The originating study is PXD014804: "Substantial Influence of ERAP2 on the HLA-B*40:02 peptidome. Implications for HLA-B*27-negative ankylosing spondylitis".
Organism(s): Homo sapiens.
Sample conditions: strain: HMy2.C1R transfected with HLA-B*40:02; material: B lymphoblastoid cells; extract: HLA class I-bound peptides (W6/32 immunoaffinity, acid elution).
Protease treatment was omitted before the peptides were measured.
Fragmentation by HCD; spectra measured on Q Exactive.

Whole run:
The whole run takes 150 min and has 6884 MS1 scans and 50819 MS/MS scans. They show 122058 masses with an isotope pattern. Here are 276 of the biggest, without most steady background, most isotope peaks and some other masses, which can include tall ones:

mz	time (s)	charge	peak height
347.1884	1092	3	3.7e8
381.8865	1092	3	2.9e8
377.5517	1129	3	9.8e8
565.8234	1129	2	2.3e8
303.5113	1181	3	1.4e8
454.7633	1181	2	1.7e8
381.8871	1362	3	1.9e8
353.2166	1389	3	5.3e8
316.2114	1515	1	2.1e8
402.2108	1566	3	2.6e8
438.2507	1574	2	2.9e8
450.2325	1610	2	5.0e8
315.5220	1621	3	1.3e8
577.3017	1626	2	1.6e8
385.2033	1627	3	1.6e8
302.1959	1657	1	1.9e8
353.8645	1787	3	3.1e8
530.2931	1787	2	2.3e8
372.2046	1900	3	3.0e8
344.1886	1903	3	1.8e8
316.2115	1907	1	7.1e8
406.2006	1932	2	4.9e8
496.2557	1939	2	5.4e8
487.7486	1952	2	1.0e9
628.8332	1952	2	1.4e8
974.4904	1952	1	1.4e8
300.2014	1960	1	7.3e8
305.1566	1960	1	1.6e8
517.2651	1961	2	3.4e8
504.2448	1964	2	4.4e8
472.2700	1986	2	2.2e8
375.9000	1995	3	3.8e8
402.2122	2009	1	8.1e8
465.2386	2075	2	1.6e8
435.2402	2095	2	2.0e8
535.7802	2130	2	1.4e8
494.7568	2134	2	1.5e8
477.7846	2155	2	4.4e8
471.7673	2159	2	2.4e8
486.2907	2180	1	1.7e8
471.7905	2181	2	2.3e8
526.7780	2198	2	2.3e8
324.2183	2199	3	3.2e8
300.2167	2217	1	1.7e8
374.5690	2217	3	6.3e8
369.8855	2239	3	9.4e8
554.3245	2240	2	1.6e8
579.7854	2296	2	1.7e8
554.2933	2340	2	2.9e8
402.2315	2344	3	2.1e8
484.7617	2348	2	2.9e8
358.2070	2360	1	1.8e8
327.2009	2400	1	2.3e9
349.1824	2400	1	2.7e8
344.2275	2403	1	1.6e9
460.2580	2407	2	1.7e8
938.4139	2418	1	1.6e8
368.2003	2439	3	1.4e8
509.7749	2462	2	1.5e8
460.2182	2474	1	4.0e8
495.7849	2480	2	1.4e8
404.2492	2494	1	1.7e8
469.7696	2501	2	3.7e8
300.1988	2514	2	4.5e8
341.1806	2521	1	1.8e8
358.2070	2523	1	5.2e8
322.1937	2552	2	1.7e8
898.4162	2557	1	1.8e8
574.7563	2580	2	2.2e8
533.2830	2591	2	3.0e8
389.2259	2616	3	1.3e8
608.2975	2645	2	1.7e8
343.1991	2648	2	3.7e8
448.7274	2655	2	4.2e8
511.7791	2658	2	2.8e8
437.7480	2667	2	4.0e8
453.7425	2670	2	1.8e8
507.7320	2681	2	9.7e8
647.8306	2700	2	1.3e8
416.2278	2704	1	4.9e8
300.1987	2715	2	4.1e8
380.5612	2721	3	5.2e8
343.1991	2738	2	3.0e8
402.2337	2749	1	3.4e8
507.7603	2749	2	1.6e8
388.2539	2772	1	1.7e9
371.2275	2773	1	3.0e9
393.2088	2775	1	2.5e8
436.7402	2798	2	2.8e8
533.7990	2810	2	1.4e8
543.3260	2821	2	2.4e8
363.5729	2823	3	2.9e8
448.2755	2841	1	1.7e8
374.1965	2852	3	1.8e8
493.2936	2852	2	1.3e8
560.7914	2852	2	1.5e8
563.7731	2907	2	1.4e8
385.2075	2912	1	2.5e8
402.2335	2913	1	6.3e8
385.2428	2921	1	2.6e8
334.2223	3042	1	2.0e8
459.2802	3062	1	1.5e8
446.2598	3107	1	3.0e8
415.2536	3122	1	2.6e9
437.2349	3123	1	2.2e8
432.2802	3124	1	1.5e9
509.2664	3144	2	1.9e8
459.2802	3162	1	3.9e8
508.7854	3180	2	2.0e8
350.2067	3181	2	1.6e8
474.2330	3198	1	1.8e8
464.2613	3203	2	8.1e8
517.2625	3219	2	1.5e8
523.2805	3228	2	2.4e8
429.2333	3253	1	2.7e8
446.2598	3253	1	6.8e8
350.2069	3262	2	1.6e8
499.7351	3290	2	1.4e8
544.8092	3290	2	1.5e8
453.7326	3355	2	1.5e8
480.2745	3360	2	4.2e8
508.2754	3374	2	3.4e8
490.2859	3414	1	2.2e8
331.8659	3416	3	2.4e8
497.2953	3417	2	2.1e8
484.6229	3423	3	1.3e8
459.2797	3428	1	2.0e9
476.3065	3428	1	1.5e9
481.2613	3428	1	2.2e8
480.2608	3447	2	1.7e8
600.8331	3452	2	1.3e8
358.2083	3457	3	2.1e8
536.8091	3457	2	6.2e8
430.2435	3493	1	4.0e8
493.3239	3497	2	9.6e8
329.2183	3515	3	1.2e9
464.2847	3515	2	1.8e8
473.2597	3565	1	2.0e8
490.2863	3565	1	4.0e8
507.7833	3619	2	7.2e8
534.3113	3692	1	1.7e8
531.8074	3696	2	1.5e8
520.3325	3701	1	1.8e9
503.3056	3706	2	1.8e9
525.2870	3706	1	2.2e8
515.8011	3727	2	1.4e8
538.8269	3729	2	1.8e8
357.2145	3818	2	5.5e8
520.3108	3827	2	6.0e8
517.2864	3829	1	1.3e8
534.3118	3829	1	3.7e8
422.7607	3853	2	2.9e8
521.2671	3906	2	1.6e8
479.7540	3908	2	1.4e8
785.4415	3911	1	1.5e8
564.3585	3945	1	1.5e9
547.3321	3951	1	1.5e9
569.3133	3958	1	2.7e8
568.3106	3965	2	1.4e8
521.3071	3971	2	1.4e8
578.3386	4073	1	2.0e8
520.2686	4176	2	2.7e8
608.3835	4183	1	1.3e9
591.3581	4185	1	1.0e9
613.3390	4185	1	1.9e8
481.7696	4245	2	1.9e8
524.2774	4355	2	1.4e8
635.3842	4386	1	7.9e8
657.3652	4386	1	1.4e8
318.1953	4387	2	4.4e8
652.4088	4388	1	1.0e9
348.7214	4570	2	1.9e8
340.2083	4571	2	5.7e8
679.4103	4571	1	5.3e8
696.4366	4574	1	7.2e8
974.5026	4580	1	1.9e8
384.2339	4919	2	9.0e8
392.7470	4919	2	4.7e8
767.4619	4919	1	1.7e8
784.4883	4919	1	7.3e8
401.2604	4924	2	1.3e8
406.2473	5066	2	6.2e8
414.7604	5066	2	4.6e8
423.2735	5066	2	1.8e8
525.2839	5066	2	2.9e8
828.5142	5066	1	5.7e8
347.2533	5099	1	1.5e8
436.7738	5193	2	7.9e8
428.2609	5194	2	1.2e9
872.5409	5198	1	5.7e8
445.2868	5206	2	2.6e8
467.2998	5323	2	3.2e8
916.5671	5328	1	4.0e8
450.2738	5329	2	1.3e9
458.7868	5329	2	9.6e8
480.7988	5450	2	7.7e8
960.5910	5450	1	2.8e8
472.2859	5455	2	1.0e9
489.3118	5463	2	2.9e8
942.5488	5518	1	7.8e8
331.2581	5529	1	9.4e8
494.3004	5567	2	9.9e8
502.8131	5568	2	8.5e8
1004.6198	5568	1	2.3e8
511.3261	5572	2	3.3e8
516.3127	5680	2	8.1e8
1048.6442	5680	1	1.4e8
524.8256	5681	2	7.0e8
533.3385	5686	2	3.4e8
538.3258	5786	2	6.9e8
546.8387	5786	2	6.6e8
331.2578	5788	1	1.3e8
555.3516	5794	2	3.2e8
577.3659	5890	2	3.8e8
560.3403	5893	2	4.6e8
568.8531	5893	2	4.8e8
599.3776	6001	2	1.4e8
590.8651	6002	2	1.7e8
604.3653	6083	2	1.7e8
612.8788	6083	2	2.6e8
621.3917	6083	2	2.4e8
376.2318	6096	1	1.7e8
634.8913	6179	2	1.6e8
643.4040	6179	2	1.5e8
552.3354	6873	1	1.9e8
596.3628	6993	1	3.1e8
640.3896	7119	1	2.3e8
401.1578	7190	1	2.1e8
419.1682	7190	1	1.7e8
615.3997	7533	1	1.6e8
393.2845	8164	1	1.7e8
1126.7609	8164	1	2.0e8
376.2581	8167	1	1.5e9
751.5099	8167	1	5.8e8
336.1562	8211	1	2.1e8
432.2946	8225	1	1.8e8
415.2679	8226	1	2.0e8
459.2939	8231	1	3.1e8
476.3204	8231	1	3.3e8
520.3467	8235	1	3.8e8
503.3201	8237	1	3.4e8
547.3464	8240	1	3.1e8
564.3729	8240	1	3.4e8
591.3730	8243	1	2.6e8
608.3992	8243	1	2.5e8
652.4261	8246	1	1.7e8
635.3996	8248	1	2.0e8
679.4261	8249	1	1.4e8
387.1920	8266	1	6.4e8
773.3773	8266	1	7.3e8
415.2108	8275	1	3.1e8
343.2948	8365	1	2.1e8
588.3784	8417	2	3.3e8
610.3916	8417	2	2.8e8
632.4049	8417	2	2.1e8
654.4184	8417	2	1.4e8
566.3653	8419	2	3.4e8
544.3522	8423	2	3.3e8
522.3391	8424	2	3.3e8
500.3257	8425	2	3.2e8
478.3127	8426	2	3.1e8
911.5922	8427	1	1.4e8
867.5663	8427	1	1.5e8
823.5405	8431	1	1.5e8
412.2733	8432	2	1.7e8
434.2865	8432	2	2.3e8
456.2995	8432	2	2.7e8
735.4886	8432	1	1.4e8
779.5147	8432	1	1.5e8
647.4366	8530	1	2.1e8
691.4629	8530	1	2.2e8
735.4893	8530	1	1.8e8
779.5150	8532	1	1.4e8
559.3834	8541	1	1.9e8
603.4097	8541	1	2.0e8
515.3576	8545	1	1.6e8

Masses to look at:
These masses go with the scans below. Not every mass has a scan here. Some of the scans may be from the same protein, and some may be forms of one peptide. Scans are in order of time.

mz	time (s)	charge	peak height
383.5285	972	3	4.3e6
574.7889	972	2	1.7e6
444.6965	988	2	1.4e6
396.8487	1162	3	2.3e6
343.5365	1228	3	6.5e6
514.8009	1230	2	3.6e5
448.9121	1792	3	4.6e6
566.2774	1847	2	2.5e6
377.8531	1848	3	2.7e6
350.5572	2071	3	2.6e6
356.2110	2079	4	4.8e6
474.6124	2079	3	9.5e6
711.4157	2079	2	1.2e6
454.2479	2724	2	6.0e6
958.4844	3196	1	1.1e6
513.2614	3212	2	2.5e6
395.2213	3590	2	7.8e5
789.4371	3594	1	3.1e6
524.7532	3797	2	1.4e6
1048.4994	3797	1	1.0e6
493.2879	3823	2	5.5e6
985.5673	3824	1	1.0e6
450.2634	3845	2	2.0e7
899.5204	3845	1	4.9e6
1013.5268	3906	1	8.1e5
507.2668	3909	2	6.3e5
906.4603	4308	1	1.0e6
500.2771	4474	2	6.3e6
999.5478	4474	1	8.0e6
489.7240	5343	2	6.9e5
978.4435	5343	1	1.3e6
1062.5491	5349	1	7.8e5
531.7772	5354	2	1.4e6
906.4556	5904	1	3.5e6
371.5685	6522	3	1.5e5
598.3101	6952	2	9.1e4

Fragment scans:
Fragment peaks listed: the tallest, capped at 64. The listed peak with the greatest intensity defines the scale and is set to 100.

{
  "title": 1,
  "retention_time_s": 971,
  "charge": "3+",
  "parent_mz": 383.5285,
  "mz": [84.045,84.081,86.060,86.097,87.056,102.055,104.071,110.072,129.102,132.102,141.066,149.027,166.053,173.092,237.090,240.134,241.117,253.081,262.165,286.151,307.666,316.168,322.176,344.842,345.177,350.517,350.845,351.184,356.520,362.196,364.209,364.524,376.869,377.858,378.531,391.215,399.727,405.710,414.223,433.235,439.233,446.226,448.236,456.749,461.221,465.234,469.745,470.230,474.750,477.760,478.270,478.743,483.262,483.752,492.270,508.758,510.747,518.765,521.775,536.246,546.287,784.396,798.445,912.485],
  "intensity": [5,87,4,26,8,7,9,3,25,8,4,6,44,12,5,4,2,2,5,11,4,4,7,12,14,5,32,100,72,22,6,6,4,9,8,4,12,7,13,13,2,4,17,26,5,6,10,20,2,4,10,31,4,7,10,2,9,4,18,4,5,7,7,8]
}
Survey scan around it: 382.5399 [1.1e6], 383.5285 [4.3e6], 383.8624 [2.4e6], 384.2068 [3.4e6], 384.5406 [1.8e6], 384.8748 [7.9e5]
Ion assignments: 166.053 is y1, 237.090 is y2, 446.226 is y8^2, 510.747 is y9^2, 364.209 is b6^2, 798.445 is b7, 399.727 is b7^2, 912.485 is b8, 456.749 is b8^2, 492.270 is b9^2, 173.092 is y2-CH4SO, 414.223 is y8-CH4SO^2, 478.743 is y9-CH4SO^2, 240.134 is b2-H2O, 241.117 is b2-NH3, 391.215 is b7-NH3^2, 448.236 is b8-NH3^2, 483.262 is b9-H2O^2, 483.752 is b9-NH3^2, 362.196 is precursor-CH4SO^3, 377.858 is precursor-NH3^3, 84.045 is imm(E-H2O), 84.081 is imm(K-NH3), 86.097 is imm(L/I), 87.056 is imm(N), 102.055 is imm(E)
Interpretation: KEIREAANAM[Oxidation]
Match confidence: 0.99

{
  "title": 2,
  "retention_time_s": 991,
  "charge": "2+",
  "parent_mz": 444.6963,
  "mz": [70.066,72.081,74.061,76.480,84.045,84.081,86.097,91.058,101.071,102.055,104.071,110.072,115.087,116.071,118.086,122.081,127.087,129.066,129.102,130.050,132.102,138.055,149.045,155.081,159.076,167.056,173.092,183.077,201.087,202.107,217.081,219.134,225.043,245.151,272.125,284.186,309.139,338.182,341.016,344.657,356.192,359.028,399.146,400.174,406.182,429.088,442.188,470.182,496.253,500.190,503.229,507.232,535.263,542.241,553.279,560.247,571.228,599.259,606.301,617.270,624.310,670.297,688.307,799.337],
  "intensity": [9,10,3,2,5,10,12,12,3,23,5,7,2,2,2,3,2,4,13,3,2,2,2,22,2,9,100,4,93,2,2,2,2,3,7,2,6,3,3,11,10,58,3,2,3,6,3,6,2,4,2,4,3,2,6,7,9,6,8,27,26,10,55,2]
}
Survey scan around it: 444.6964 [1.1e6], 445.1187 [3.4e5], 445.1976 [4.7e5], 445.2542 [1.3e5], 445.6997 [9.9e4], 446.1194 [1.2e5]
Ion assignments: 118.086 is y1, 219.134 is y2, 356.192 is y3, 503.229 is y4, 560.247 is y5, 617.270 is y6, 309.139 is y6^2, 688.307 is y7, 344.657 is y7^2, 201.087 is b2, 272.125 is b3, 338.182 is y3-H2O, 496.253 is y5-CH4SO, 542.241 is y5-H2O, 599.259 is y6-H2O, 624.310 is y7-CH4SO, 670.297 is y7-H2O, 799.337 is y8-H2O, 400.174 is y8-H2O^2, 183.077 is b2-H2O, 173.092 is a2, 101.071 is AG-CO internal, 129.066 is AG internal, 399.146 is GGM[Oxidation]H internal, 72.081 is imm(V), 74.061 is imm(T), 84.045 is imm(E-H2O), 102.055 is imm(E), 110.072 is imm(H)
Interpretation: AEAGGM[Oxidation]HTV
Match confidence: 0.99

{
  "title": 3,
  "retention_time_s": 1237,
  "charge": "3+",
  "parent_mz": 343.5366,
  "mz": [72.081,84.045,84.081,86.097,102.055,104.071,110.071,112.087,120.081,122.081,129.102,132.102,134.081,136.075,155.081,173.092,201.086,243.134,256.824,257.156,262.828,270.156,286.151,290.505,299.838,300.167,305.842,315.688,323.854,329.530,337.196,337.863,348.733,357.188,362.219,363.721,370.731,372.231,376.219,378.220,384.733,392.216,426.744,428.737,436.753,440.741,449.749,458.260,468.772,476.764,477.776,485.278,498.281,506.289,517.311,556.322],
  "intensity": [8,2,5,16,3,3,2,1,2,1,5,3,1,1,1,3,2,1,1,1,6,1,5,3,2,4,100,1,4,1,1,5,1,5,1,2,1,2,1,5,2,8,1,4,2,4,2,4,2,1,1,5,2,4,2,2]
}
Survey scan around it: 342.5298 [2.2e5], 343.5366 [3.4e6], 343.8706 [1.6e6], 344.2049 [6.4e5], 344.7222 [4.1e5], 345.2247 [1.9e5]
Ion assignments: 132.102 is y1, 372.231 is y6^2, 436.753 is y7^2, 286.151 is b2, 357.188 is b3, 384.733 is b6^2, 243.134 is y2-H2O, 556.322 is y4-NH3, 363.721 is y6-NH3^2, 376.219 is b6-NH3^2, 440.741 is b7-NH3^2, 337.863 is precursor-NH3^3, 72.081 is imm(V), 84.045 is imm(E-H2O), 86.097 is imm(L/I), 102.055 is imm(E), 112.087 is imm(R-NH3)
Interpretation: REAVRREL
Match confidence: 0.99

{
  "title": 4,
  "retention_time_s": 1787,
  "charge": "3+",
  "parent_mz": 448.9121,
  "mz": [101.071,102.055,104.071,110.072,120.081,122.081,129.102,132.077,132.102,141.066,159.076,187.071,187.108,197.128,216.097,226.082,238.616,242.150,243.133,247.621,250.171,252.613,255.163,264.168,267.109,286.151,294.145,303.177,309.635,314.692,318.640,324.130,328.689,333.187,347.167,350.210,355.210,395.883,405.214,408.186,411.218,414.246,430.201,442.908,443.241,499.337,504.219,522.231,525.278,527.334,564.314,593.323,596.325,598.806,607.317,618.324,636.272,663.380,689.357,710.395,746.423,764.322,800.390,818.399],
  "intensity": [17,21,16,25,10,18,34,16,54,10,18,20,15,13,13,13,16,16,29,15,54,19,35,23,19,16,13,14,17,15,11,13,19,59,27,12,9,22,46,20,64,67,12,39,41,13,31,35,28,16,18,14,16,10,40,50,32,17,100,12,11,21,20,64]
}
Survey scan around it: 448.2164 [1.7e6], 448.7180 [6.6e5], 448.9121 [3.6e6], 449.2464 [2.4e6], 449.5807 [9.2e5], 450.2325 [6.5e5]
Ion assignments: 132.102 is y1, 618.324 is y5, 689.357 is y6, 818.399 is y7, 286.151 is b2, 414.246 is b3, 527.334 is b4, 264.168 is b4^2, 328.689 is b5^2, 607.317 is b10^2, 243.133 is y2-H2O, 800.390 is y7-H2O, 255.163 is b4-H2O^2, 598.806 is b10-NH3^2, 499.337 is a4, 442.908 is precursor-H2O^3, 443.241 is precursor-NH3^3, 102.055 is imm(E)
Interpretation: REKIEASRNEL
Match confidence: 0.99

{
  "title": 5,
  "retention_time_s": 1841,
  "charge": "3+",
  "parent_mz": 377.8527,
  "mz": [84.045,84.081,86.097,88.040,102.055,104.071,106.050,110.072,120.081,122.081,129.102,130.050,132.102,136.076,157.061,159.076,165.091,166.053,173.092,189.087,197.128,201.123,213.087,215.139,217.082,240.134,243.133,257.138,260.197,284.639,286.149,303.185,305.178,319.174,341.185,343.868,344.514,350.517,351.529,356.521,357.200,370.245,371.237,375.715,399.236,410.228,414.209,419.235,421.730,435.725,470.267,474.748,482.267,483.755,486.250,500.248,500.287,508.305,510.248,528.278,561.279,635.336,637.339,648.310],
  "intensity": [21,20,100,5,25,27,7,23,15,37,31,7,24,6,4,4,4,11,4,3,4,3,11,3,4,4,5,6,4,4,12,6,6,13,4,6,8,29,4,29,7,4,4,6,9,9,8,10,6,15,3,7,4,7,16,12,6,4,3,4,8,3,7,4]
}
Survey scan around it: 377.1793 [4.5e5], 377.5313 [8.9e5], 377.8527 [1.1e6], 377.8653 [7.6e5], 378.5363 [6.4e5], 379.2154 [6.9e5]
Ion assignments: 166.053 is y1, 286.149 is b2, 399.236 is b3, 500.287 is b4, 637.339 is b5, 319.174 is b5^2, 375.715 is b6^2, 419.235 is b7^2, 483.755 is b8^2, 482.267 is b4-H2O, 410.228 is b7-H2O^2, 474.748 is b8-H2O^2, 371.237 is a3, 356.521 is precursor-CH4SO^3, 84.045 is imm(E-H2O), 86.097 is imm(L/I), 102.055 is imm(E), 110.072 is imm(H)
Interpretation: RELTHLSEM[Oxidation]
Match confidence: 0.99

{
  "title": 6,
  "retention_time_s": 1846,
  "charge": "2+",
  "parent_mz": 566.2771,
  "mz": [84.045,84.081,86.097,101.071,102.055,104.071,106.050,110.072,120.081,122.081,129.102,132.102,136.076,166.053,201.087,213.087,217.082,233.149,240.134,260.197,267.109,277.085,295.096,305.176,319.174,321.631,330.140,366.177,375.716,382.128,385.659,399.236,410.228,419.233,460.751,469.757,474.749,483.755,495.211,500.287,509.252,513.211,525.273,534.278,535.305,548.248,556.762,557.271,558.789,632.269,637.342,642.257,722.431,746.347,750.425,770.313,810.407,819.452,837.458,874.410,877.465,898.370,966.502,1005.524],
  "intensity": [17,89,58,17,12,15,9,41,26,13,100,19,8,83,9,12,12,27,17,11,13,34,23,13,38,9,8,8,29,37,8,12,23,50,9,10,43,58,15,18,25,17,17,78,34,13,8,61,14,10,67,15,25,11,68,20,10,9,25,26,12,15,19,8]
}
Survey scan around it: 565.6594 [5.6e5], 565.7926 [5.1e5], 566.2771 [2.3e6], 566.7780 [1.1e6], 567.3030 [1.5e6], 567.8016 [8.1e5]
The same neutral mass as scan 5, at another charge and at about the same time. Shared peaks include scan 5's b3, b4, b5, b5^2, b6^2, b7^2, b8^2 and y1.
Ion assignments: 166.053 is y1, 295.096 is y2, 382.128 is y3, 495.211 is y4, 632.269 is y5, 399.236 is b3, 500.287 is b4, 637.342 is b5, 319.174 is b5^2, 750.425 is b6, 375.716 is b6^2, 837.458 is b7, 419.233 is b7^2, 966.502 is b8, 483.755 is b8^2, 277.085 is y2-H2O, 819.452 is b7-H2O, 410.228 is b7-H2O^2, 474.749 is b8-H2O^2, 722.431 is a6, 534.278 is precursor-CH4SO^2, 557.271 is precursor-H2O^2, 217.082 is SE internal, 84.045 is imm(E-H2O), 86.097 is imm(L/I), 102.055 is imm(E), 110.072 is imm(H)
Interpretation: RELTHLSEM[Oxidation]
Match confidence: 0.99
Probably co-isolated: HEVM[Oxidation]EQQTL/2 at m/z 565.76, with 132.102 is y1, 233.149 is y2, 267.109 is b2, 366.177 is b3, 513.211 is b4, 642.257 is b5, 770.313 is b6, 898.370 is b7

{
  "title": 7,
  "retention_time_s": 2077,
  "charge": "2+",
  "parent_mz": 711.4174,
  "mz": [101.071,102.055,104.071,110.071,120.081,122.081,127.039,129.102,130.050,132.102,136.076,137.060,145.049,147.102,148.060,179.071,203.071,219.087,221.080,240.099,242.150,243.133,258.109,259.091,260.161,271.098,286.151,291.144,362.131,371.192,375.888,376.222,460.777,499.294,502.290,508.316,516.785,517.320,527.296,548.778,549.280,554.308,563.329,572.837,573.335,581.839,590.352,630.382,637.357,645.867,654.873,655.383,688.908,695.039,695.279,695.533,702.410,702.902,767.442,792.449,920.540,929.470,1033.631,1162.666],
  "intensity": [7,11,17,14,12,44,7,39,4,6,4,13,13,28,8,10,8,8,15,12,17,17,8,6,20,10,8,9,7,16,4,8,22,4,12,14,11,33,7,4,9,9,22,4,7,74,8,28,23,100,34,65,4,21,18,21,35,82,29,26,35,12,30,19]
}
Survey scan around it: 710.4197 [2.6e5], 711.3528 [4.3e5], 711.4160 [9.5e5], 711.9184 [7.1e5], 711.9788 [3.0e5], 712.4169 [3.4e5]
Ion assignments: 132.102 is y1, 260.161 is y2, 502.290 is y4, 630.382 is y5, 767.442 is y6, 286.151 is b2, 527.296 is b4, 655.383 is b5, 792.449 is b6, 920.540 is b7, 460.777 is b7^2, 1033.631 is b8, 517.320 is b8^2, 1162.666 is b9, 581.839 is b9^2, 645.867 is b10^2, 242.150 is y2-H2O, 243.133 is y2-NH3, 371.192 is y3-H2O, 508.316 is b8-H2O^2, 572.837 is b9-H2O^2, 573.335 is b9-NH3^2, 637.357 is b10-NH3^2, 702.410 is precursor-H2O^2, 702.902 is precursor-NH3^2, 240.099 is EQ-H2O internal, 258.109 is EQ internal, 101.071 is imm(Q), 102.055 is imm(E), 110.071 is imm(H)
Interpretation: REQLKHKLEQL
Match confidence: 0.99

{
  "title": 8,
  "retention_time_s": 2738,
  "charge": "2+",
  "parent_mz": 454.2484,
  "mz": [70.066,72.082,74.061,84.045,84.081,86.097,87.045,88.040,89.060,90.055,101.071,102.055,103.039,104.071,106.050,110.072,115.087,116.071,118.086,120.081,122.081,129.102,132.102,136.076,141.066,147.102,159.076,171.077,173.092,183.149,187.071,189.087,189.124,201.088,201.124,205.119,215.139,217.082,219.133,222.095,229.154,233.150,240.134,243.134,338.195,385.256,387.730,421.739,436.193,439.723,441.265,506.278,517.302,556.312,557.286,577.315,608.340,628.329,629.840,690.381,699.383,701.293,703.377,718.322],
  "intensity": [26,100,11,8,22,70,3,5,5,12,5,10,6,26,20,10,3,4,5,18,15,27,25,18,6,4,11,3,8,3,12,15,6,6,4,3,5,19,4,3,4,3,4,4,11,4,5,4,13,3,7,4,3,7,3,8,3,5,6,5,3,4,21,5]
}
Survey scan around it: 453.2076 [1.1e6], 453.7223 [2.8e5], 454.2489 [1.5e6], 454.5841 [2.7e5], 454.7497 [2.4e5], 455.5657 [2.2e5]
Ion assignments: 106.050 is y1, 205.119 is y2, 608.340 is y5, 187.071 is b2, 556.312 is b5, 703.377 is b6, 88.040 is y1-H2O, 159.076 is a2, 72.082 is imm(V), 84.045 is imm(E-H2O), 84.081 is imm(K-NH3), 86.097 is imm(L/I), 101.071 is imm(Q), 102.055 is imm(E), 120.081 is imm(F)
Interpretation: GEIKQFVS
Match confidence: 0.75

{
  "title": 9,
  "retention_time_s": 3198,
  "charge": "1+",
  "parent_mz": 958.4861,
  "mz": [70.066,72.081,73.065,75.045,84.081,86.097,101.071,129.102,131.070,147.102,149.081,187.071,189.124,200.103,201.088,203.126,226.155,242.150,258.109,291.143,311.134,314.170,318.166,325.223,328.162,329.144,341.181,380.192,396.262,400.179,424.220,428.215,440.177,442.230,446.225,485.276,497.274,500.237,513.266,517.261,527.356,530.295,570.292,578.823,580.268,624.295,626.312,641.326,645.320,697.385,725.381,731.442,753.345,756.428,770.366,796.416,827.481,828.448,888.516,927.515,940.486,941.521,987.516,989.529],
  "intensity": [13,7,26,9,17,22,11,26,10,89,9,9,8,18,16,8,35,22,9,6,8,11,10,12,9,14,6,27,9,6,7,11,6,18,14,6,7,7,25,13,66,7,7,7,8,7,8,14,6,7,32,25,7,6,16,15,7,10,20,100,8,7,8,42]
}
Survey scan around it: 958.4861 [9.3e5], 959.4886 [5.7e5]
Ion assignments: 189.124 is y2, 318.166 is y3, 446.225 is y4, 517.261 is y5, 645.320 is y6, 201.088 is b2, 314.170 is b3, 442.230 is b4, 513.266 is b5, 641.326 is b6, 770.366 is b7, 428.215 is y4-H2O, 500.237 is y5-NH3, 424.220 is b4-H2O, 624.295 is b6-NH3, 753.345 is b7-NH3, 311.134 is AQE-H2O internal, 328.162 is QAQ internal, 329.144 is AQE internal, 86.097 is imm(L/I), 101.071 is imm(Q)
Interpretation: AELQAQEGL
Match confidence: 0.99

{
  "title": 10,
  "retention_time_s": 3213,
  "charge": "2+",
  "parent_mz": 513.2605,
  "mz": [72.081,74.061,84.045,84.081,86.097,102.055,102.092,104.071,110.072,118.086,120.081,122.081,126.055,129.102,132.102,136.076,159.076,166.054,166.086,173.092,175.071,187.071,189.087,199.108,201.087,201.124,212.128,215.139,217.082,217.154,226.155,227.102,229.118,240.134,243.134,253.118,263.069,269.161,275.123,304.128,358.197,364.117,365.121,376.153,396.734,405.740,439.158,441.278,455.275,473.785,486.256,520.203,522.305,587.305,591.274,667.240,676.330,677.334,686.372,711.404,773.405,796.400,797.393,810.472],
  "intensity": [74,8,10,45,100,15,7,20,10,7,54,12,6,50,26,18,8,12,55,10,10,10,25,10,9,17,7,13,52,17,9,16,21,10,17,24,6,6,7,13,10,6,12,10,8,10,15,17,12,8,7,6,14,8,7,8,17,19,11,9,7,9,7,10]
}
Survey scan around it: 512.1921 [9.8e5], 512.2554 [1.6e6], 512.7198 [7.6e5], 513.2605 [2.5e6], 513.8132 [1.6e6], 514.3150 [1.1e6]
Ion assignments: 166.086 is y1, 253.118 is y2, 587.305 is b5, 686.372 is b6, 773.405 is b7, 240.134 is b2-H2O, 72.081 is imm(V), 84.045 is imm(E-H2O), 84.081 is imm(K-NH3), 86.097 is imm(L/I), 102.055 is imm(E), 120.081 is imm(F)
Interpretation: KELESVSSF
Match confidence: 0.99

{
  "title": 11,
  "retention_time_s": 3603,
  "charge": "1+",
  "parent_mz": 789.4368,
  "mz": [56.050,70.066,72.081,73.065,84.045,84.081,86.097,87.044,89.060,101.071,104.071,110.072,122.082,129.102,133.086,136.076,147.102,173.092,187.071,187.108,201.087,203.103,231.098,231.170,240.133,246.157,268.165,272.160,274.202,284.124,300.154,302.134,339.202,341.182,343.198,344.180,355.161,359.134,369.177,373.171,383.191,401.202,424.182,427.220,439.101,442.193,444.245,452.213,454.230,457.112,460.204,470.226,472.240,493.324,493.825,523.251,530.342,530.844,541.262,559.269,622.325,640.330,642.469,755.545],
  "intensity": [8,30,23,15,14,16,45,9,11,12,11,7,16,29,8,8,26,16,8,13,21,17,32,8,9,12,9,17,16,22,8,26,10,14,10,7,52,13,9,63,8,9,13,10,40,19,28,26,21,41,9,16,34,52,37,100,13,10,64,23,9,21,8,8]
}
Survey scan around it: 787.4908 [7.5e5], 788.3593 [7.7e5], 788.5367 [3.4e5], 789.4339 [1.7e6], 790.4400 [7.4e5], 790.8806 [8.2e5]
Ion assignments: 231.170 is y2, 201.087 is b2, 302.134 is b3, 373.171 is b4, 472.240 is b5, 559.269 is b6, 355.161 is b4-H2O, 454.230 is b5-H2O, 541.262 is b6-H2O, 640.330 is b7-H2O, 173.092 is a2, 444.245 is a5, 272.160 is TAV internal, 401.202 is ETAV internal, 72.081 is imm(V), 84.045 is imm(E-H2O), 86.097 is imm(L/I)
Interpretation: AETAVSVI
Match confidence: 0.98

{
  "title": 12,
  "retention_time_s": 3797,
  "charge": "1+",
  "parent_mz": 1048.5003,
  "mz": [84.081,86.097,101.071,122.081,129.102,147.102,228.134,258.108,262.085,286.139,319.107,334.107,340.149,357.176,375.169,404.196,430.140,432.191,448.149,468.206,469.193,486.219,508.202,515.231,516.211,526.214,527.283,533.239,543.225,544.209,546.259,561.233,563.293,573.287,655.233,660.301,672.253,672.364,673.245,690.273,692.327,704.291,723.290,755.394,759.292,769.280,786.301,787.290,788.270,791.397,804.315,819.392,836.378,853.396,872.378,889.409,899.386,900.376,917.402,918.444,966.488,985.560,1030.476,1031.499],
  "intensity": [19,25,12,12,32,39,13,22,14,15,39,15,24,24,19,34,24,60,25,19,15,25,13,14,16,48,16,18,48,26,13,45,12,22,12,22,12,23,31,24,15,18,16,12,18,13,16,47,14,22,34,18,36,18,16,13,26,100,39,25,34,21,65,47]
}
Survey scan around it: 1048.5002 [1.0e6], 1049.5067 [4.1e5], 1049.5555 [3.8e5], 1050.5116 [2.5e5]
Ion assignments: 692.327 is y6, 791.397 is y7, 258.108 is b2, 357.176 is b3, 486.219 is b4, 690.273 is b6, 804.315 is b7, 917.402 is b8, 546.259 is y5-NH3, 468.206 is b4-H2O, 469.193 is b4-NH3, 526.214 is b5-NH3, 673.245 is b6-NH3, 786.301 is b7-H2O, 787.290 is b7-NH3, 899.386 is b8-H2O, 900.376 is b8-NH3, 101.071 is a1, 889.409 is a8, 1030.476 is precursor-H2O, 286.139 is VEG internal, 319.107 is GM[Oxidation]N internal, 334.107 is EGM[Oxidation] internal, 375.169 is M[Oxidation]NI internal, 432.191 is GM[Oxidation]NI internal, 448.149 is EGM[Oxidation]N internal, 86.097 is imm(L/I)
Interpretation: QEVEGM[Oxidation]NIL
Match confidence: 0.99

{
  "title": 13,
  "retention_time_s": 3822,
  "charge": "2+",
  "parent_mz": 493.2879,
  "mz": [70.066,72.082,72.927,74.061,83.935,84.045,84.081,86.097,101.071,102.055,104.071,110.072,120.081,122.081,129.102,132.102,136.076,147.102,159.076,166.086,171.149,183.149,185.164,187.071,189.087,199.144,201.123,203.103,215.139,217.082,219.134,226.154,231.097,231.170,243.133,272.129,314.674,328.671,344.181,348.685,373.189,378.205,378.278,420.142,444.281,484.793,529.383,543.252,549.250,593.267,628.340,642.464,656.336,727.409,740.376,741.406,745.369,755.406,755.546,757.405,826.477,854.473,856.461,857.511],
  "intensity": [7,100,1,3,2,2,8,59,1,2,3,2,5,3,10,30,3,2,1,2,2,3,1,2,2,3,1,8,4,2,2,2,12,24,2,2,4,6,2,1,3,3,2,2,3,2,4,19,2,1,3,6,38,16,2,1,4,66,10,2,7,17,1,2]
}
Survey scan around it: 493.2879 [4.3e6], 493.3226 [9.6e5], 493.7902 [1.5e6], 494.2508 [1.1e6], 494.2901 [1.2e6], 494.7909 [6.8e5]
Ion assignments: 132.102 is y1, 231.170 is y2, 543.252 is b4, 272.129 is b4^2, 656.336 is b5, 328.671 is b5^2, 755.406 is b6, 378.205 is b6^2, 854.473 is b7, 628.340 is a5, 727.409 is a6, 826.477 is a7, 171.149 is VV-CO internal, 199.144 is VV internal, 215.139 is EI-CO internal, 243.133 is EI internal, 72.082 is imm(V), 84.045 is imm(E-H2O), 86.097 is imm(L/I), 101.071 is imm(Q), 102.055 is imm(E)
Interpretation: REQEIVVL
Match confidence: 0.85
Probably co-isolated: TELLIRKL/2 at m/z 493.32, with 231.097 is b2, 344.181 is b3, 529.383 is y4, 642.464 is y5, 755.546 is y6

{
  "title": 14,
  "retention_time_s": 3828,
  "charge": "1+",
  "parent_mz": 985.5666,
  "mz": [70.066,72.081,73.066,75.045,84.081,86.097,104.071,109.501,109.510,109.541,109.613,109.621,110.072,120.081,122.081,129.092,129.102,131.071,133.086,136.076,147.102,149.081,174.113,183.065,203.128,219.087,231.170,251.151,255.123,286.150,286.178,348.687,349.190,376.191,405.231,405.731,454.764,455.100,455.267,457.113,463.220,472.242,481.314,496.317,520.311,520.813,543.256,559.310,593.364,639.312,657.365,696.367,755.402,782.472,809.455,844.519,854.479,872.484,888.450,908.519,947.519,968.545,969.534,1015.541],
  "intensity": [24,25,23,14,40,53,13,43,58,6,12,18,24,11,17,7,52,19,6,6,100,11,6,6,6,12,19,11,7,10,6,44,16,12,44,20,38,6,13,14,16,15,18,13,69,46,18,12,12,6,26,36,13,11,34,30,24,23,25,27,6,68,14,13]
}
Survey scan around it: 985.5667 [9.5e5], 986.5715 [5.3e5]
Same neutral mass as scan 13, at another charge and at about the same time. Recurring here: scan 13's b4, b6, b7 and y2.
Ion assignments: 231.170 is y2, 286.150 is b2, 543.256 is b4, 755.402 is b6, 854.479 is b7, 639.312 is b5-NH3, 968.545 is precursor-NH3, 72.081 is imm(V), 86.097 is imm(L/I)
Interpretation: REQEIVVL
Match confidence: 0.98

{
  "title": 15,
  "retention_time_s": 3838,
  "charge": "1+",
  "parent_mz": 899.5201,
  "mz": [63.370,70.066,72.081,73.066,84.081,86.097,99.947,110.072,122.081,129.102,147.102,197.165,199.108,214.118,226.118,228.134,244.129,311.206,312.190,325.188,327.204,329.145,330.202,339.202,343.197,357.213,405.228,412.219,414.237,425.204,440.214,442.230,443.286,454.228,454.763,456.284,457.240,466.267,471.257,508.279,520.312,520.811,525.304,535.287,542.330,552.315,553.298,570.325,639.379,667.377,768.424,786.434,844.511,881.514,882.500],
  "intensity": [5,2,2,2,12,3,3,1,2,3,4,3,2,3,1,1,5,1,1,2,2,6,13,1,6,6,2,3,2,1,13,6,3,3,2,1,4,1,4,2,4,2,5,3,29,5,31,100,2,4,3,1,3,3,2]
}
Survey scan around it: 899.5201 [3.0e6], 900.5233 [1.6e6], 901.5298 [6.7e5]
Ion assignments: 330.202 is y3, 443.286 is y4, 244.129 is b2, 343.197 is b3, 457.240 is b4, 570.325 is b5, 667.377 is b6, 768.424 is b7, 312.190 is y3-H2O, 440.214 is b4-NH3, 552.315 is b5-H2O, 553.298 is b5-NH3, 542.330 is a5, 639.379 is a6, 881.514 is precursor-H2O, 882.500 is precursor-NH3, 199.108 is PT internal, 214.118 is VN internal, 228.134 is NI internal, 325.188 is NIP internal, 327.204 is VNI internal, 329.145 is DVN internal, 442.230 is DVNI internal, 70.066 is imm(P), 72.081 is imm(V), 84.081 is imm(K-NH3), 86.097 is imm(L/I)
Interpretation: KDVNIPTL
Match confidence: 0.99

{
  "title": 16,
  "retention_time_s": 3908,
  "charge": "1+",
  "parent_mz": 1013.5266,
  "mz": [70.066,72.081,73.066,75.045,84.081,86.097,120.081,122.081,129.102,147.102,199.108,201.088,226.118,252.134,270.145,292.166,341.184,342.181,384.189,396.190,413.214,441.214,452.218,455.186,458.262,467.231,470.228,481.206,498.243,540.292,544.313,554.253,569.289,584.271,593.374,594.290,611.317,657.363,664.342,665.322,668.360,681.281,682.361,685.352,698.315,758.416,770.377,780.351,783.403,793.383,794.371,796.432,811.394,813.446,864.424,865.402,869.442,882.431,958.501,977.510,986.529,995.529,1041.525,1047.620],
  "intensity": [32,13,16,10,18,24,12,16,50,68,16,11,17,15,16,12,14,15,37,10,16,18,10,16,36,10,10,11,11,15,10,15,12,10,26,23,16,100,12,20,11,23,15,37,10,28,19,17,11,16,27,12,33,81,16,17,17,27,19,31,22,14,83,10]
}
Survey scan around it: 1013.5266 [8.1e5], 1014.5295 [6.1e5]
Ion assignments: 544.313 is y6, 813.446 is y9, 201.088 is b2, 470.228 is b5, 584.271 is b6, 698.315 is b8, 811.394 is b9, 882.431 is b10, 796.432 is y9-NH3, 452.218 is b5-H2O, 681.281 is b8-NH3, 793.383 is b9-H2O, 794.371 is b9-NH3, 864.424 is b10-H2O, 865.402 is b10-NH3, 270.145 is a3, 783.403 is a9, 995.529 is precursor-H2O, 342.181 is NGGL internal, 384.189 is PTAN internal, 441.214 is PTANG internal, 70.066 is imm(P), 86.097 is imm(L/I)
Interpretation: AEPTANGGLAL
Match confidence: 0.99

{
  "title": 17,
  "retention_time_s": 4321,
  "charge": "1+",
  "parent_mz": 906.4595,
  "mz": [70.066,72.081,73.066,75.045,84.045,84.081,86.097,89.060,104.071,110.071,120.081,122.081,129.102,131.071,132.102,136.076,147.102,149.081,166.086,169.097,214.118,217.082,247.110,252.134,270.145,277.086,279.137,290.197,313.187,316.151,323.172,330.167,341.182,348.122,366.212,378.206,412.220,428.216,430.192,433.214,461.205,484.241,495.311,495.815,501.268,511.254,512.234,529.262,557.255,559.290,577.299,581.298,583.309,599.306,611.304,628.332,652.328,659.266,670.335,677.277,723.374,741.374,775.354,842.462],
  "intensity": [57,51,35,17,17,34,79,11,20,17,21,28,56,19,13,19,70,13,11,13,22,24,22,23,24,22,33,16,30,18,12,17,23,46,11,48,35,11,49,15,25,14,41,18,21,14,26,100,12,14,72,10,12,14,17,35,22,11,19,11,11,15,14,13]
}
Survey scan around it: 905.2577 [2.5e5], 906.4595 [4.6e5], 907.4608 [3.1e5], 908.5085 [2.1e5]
Ion assignments: 166.086 is y1, 577.299 is y6, 217.082 is b2, 330.167 is b3, 599.306 is b6, 670.335 is b7, 741.374 is b8, 559.290 is y6-H2O, 581.298 is b6-H2O, 652.328 is b7-H2O, 723.374 is b8-H2O, 252.134 is PAT-H2O internal, 270.145 is PAT internal, 341.182 is PATA internal, 412.220 is PATAA internal, 70.066 is imm(P), 84.045 is imm(E-H2O), 86.097 is imm(L/I), 120.081 is imm(F)
Interpretation: SELPATAAF
Match confidence: 0.95
Probably co-isolated: TDVNVVM[Oxidation]L/1 at m/z 906.46, with 132.102 is y1, 279.137 is y2, 316.151 is b3, 378.206 is y3, 430.192 is b4, 529.262 is b5, 628.332 is b6

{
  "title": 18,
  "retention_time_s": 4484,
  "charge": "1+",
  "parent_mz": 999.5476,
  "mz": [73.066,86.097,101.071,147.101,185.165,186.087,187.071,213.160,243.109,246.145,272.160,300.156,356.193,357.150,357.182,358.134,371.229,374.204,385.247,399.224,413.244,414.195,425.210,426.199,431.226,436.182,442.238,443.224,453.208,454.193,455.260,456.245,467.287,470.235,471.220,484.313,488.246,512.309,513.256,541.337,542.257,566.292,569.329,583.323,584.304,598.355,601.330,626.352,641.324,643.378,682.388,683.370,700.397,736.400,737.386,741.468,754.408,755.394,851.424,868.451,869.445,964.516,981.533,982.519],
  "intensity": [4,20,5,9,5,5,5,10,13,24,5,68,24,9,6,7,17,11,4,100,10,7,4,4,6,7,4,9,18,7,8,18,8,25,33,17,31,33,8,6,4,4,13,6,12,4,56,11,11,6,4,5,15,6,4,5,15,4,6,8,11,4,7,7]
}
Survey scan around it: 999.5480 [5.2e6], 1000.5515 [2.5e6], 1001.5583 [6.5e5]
Ion assignments: 246.145 is y2, 374.204 is y3, 431.226 is y4, 488.246 is y5, 601.330 is y6, 700.397 is y7, 187.071 is b2, 300.156 is b3, 399.224 is b4, 512.309 is b5, 569.329 is b6, 626.352 is b7, 754.408 is b8, 868.451 is b9, 356.193 is y3-H2O, 471.220 is y5-NH3, 584.304 is y6-NH3, 683.370 is y7-NH3, 736.400 is b8-H2O, 737.386 is b8-NH3, 851.424 is b9-NH3, 272.160 is a3, 371.229 is a4, 484.313 is a5, 541.337 is a6, 598.355 is a7, 981.533 is precursor-H2O, 982.519 is precursor-NH3, 185.165 is IV-CO internal, 186.087 is GQ internal, 213.160 is IV internal, 243.109 is QN internal, 357.150 is GGQN internal, 86.097 is imm(L/I), 101.071 is imm(Q)
Interpretation: GEIVIGGQNI
Match confidence: 0.99

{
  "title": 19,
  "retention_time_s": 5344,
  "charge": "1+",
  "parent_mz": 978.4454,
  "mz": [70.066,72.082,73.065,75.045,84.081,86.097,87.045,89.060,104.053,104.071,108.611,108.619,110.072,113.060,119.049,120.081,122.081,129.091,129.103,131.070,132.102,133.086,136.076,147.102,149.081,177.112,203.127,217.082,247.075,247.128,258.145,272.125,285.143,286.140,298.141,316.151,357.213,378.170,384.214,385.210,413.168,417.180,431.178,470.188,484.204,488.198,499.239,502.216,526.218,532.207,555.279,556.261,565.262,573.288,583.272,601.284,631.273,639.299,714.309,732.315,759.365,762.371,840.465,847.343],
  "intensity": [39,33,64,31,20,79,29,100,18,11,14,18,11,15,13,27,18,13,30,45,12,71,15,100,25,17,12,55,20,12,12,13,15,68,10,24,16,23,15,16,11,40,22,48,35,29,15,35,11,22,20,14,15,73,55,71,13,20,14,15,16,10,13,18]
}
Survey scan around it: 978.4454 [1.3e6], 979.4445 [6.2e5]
Ion assignments: 132.102 is y1, 247.128 is y2, 378.170 is y3, 762.371 is y7, 217.082 is b2, 316.151 is b3, 431.178 is b4, 488.198 is b5, 601.284 is b6, 847.343 is b8, 413.168 is b4-H2O, 470.188 is b5-H2O, 583.272 is b6-H2O, 714.309 is b7-H2O, 573.288 is a6, 272.125 is VDG internal, 286.140 is DGL internal, 385.210 is VDGL internal, 417.180 is DGLM internal, 72.082 is imm(V), 86.097 is imm(L/I), 104.053 is imm(M)
Interpretation: SEVDGLMDL
Match confidence: 0.99

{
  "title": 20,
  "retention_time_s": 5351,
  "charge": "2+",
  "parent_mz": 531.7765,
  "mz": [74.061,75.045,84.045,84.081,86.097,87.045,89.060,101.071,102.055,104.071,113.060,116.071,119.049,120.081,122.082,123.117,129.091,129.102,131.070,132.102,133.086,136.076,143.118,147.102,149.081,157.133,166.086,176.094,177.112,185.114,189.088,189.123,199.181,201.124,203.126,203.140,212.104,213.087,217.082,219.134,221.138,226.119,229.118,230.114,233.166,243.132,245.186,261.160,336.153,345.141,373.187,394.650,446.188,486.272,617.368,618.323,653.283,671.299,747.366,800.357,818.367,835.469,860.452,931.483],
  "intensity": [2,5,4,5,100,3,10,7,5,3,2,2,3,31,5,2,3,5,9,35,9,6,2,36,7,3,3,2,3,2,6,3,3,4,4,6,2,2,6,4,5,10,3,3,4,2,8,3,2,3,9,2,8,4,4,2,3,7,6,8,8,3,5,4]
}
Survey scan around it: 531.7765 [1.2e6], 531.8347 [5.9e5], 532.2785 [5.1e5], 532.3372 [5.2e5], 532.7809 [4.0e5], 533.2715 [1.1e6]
Ion assignments: 132.102 is y1, 245.186 is y2, 617.368 is y5, 217.082 is b2, 345.141 is b3, 446.188 is b4, 671.299 is b6, 818.367 is b7, 653.283 is b6-H2O, 800.357 is b7-H2O, 189.088 is a2, 212.104 is QT-H2O internal, 226.119 is PQ internal, 230.114 is QT internal, 233.166 is FL-CO internal, 261.160 is FL internal, 373.187 is PQF internal, 486.272 is PQFL internal, 74.061 is imm(T), 84.045 is imm(E-H2O), 86.097 is imm(L/I), 101.071 is imm(Q), 102.055 is imm(E), 120.081 is imm(F)
Interpretation: SEQTPQFLL
Match confidence: 0.99

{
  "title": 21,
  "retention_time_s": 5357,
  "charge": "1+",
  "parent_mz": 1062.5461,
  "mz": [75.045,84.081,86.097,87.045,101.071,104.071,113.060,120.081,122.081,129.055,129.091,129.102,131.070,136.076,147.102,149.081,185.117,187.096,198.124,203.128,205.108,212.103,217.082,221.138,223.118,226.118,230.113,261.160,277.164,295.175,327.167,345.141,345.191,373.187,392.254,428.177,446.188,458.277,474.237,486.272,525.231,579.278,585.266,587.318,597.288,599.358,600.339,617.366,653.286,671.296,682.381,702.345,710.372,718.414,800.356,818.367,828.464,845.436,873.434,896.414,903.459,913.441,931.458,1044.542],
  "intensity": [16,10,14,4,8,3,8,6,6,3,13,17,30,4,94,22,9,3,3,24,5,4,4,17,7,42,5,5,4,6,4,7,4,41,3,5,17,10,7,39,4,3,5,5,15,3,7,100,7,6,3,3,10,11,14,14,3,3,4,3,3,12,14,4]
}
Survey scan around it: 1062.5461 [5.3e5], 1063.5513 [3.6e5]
Same neutral mass as scan 20, in a different charge state and at about the same time. Shared peaks include that scan's b2, b3, b4, b6, b7 and y5.
Ion assignments: 392.254 is y3, 617.366 is y5, 718.414 is y6, 217.082 is b2, 345.141 is b3, 446.188 is b4, 671.296 is b6, 818.367 is b7, 931.458 is b8, 600.339 is y5-NH3, 828.464 is y7-H2O, 428.177 is b4-H2O, 525.231 is b5-H2O, 653.286 is b6-H2O, 800.356 is b7-H2O, 913.441 is b8-H2O, 903.459 is a8, 1044.542 is precursor-H2O, 327.167 is QTP internal, 373.187 is PQF internal, 474.237 is TPQF internal, 486.272 is PQFL internal, 86.097 is imm(L/I), 101.071 is imm(Q), 120.081 is imm(F)
Interpretation: SEQTPQFLL
Match confidence: 0.99

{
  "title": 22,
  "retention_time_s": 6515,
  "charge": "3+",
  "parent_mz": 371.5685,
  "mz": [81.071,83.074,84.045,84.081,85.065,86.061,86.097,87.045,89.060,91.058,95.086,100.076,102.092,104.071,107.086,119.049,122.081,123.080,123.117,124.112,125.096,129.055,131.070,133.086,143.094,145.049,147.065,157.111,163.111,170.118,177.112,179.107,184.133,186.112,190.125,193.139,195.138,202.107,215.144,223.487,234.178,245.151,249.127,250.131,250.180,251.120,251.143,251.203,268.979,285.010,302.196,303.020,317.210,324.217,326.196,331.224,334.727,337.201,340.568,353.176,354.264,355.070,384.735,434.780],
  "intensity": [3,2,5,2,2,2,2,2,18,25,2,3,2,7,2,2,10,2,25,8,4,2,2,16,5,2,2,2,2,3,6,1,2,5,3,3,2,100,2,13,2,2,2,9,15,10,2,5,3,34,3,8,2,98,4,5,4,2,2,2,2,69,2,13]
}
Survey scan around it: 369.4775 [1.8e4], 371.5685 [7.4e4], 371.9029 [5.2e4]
Ion assignments: none made
Interpretation: no reliable match

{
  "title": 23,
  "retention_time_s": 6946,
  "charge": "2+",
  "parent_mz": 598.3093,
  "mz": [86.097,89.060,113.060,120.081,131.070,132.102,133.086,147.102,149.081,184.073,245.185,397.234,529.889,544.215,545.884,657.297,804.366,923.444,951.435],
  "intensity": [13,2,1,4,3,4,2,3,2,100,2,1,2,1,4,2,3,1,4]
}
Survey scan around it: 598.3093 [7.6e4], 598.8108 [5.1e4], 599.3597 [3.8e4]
Ion assignments: 132.102 is y1, 245.185 is y2, 544.215 is b4, 657.297 is b5, 804.366 is b6, 951.435 is b7, 923.444 is a7, 86.097 is imm(L/I), 120.081 is imm(F)
Interpretation: NEYHLFFLL
Match confidence: 0.99

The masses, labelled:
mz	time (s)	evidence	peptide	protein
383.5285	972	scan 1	KEIREAANAM[Oxidation]	ACSL4
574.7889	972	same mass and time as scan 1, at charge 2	KEIREAANAM[Oxidation]	ACSL4
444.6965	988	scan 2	AEAGGM[Oxidation]HTV	RCC1
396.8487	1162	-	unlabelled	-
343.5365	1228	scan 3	REAVRREL	VPS33A
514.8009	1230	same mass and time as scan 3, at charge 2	REAVRREL	VPS33A
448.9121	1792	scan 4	REKIEASRNEL	ARL8B
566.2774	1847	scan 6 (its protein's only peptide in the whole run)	RELTHLSEM[Oxidation]	PDE4D (or a close relative) (rests on one peptide)
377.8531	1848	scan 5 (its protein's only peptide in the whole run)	RELTHLSEM[Oxidation]	PDE4D (or a close relative) (rests on one peptide)
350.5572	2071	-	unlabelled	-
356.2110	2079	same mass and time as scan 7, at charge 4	REQLKHKLEQL	MYC
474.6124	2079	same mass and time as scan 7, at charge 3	REQLKHKLEQL	MYC
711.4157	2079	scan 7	REQLKHKLEQL	MYC
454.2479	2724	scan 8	GEIKQFVS (uncertain)	VPS33A, if the peptide is right
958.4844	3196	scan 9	AELQAQEGL	MCM8
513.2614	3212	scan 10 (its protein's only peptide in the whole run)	KELESVSSF	MTMR3 (rests on one peptide)
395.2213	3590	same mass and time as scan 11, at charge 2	AETAVSVI	DLGAP5
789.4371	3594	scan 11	AETAVSVI	DLGAP5
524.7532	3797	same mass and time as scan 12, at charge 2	QEVEGM[Oxidation]NIL	SLC1A5
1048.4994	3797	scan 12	QEVEGM[Oxidation]NIL	SLC1A5
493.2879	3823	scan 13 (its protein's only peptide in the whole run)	REQEIVVL	CEP250 (rests on one peptide)
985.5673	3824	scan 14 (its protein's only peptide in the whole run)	REQEIVVL	CEP250 (rests on one peptide)
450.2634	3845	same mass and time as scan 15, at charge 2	KDVNIPTL	DLGAP5
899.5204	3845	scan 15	KDVNIPTL	DLGAP5
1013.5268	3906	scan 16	AEPTANGGLAL	SLC1A5
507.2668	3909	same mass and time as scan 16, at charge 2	AEPTANGGLAL	SLC1A5
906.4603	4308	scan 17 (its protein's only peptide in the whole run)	SELPATAAF	ZC3H12A (rests on one peptide)
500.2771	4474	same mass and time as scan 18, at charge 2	GEIVIGGQNI	ACSL4
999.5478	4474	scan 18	GEIVIGGQNI	ACSL4
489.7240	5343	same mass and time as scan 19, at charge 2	SEVDGLMDL	DHDDS
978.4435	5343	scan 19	SEVDGLMDL	DHDDS
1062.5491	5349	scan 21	SEQTPQFLL	MCM8
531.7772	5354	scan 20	SEQTPQFLL	MCM8
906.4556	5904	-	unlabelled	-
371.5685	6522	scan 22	unlabelled	-
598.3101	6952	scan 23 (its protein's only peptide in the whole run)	NEYHLFFLL	NDC1 (rests on one peptide)

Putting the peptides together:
- Scans 1 and 18: 2 peptides of Long-chain-fatty-acid--CoA ligase 4 (ACSL4, O60488). These scans cover residues 517-526 and 651-660 of its 711 residues.
- Scans 9, 20 and 21: 2 peptides of DNA helicase MCM8 (MCM8, Q9UJA3). These scans cover residues 49-57 and 173-181 of its 840 residues.
- Scans 11 and 15: 2 peptides of Disks large-associated protein 5 (DLGAP5, Q15398). These scans cover residues 48-55 and 593-600 of its 846 residues.
- Scans 12 and 16: 2 peptides of Neutral amino acid transporter B(0) (SLC1A5, Q15758). These scans cover residues 15-25 and 224-232 of its 541 residues.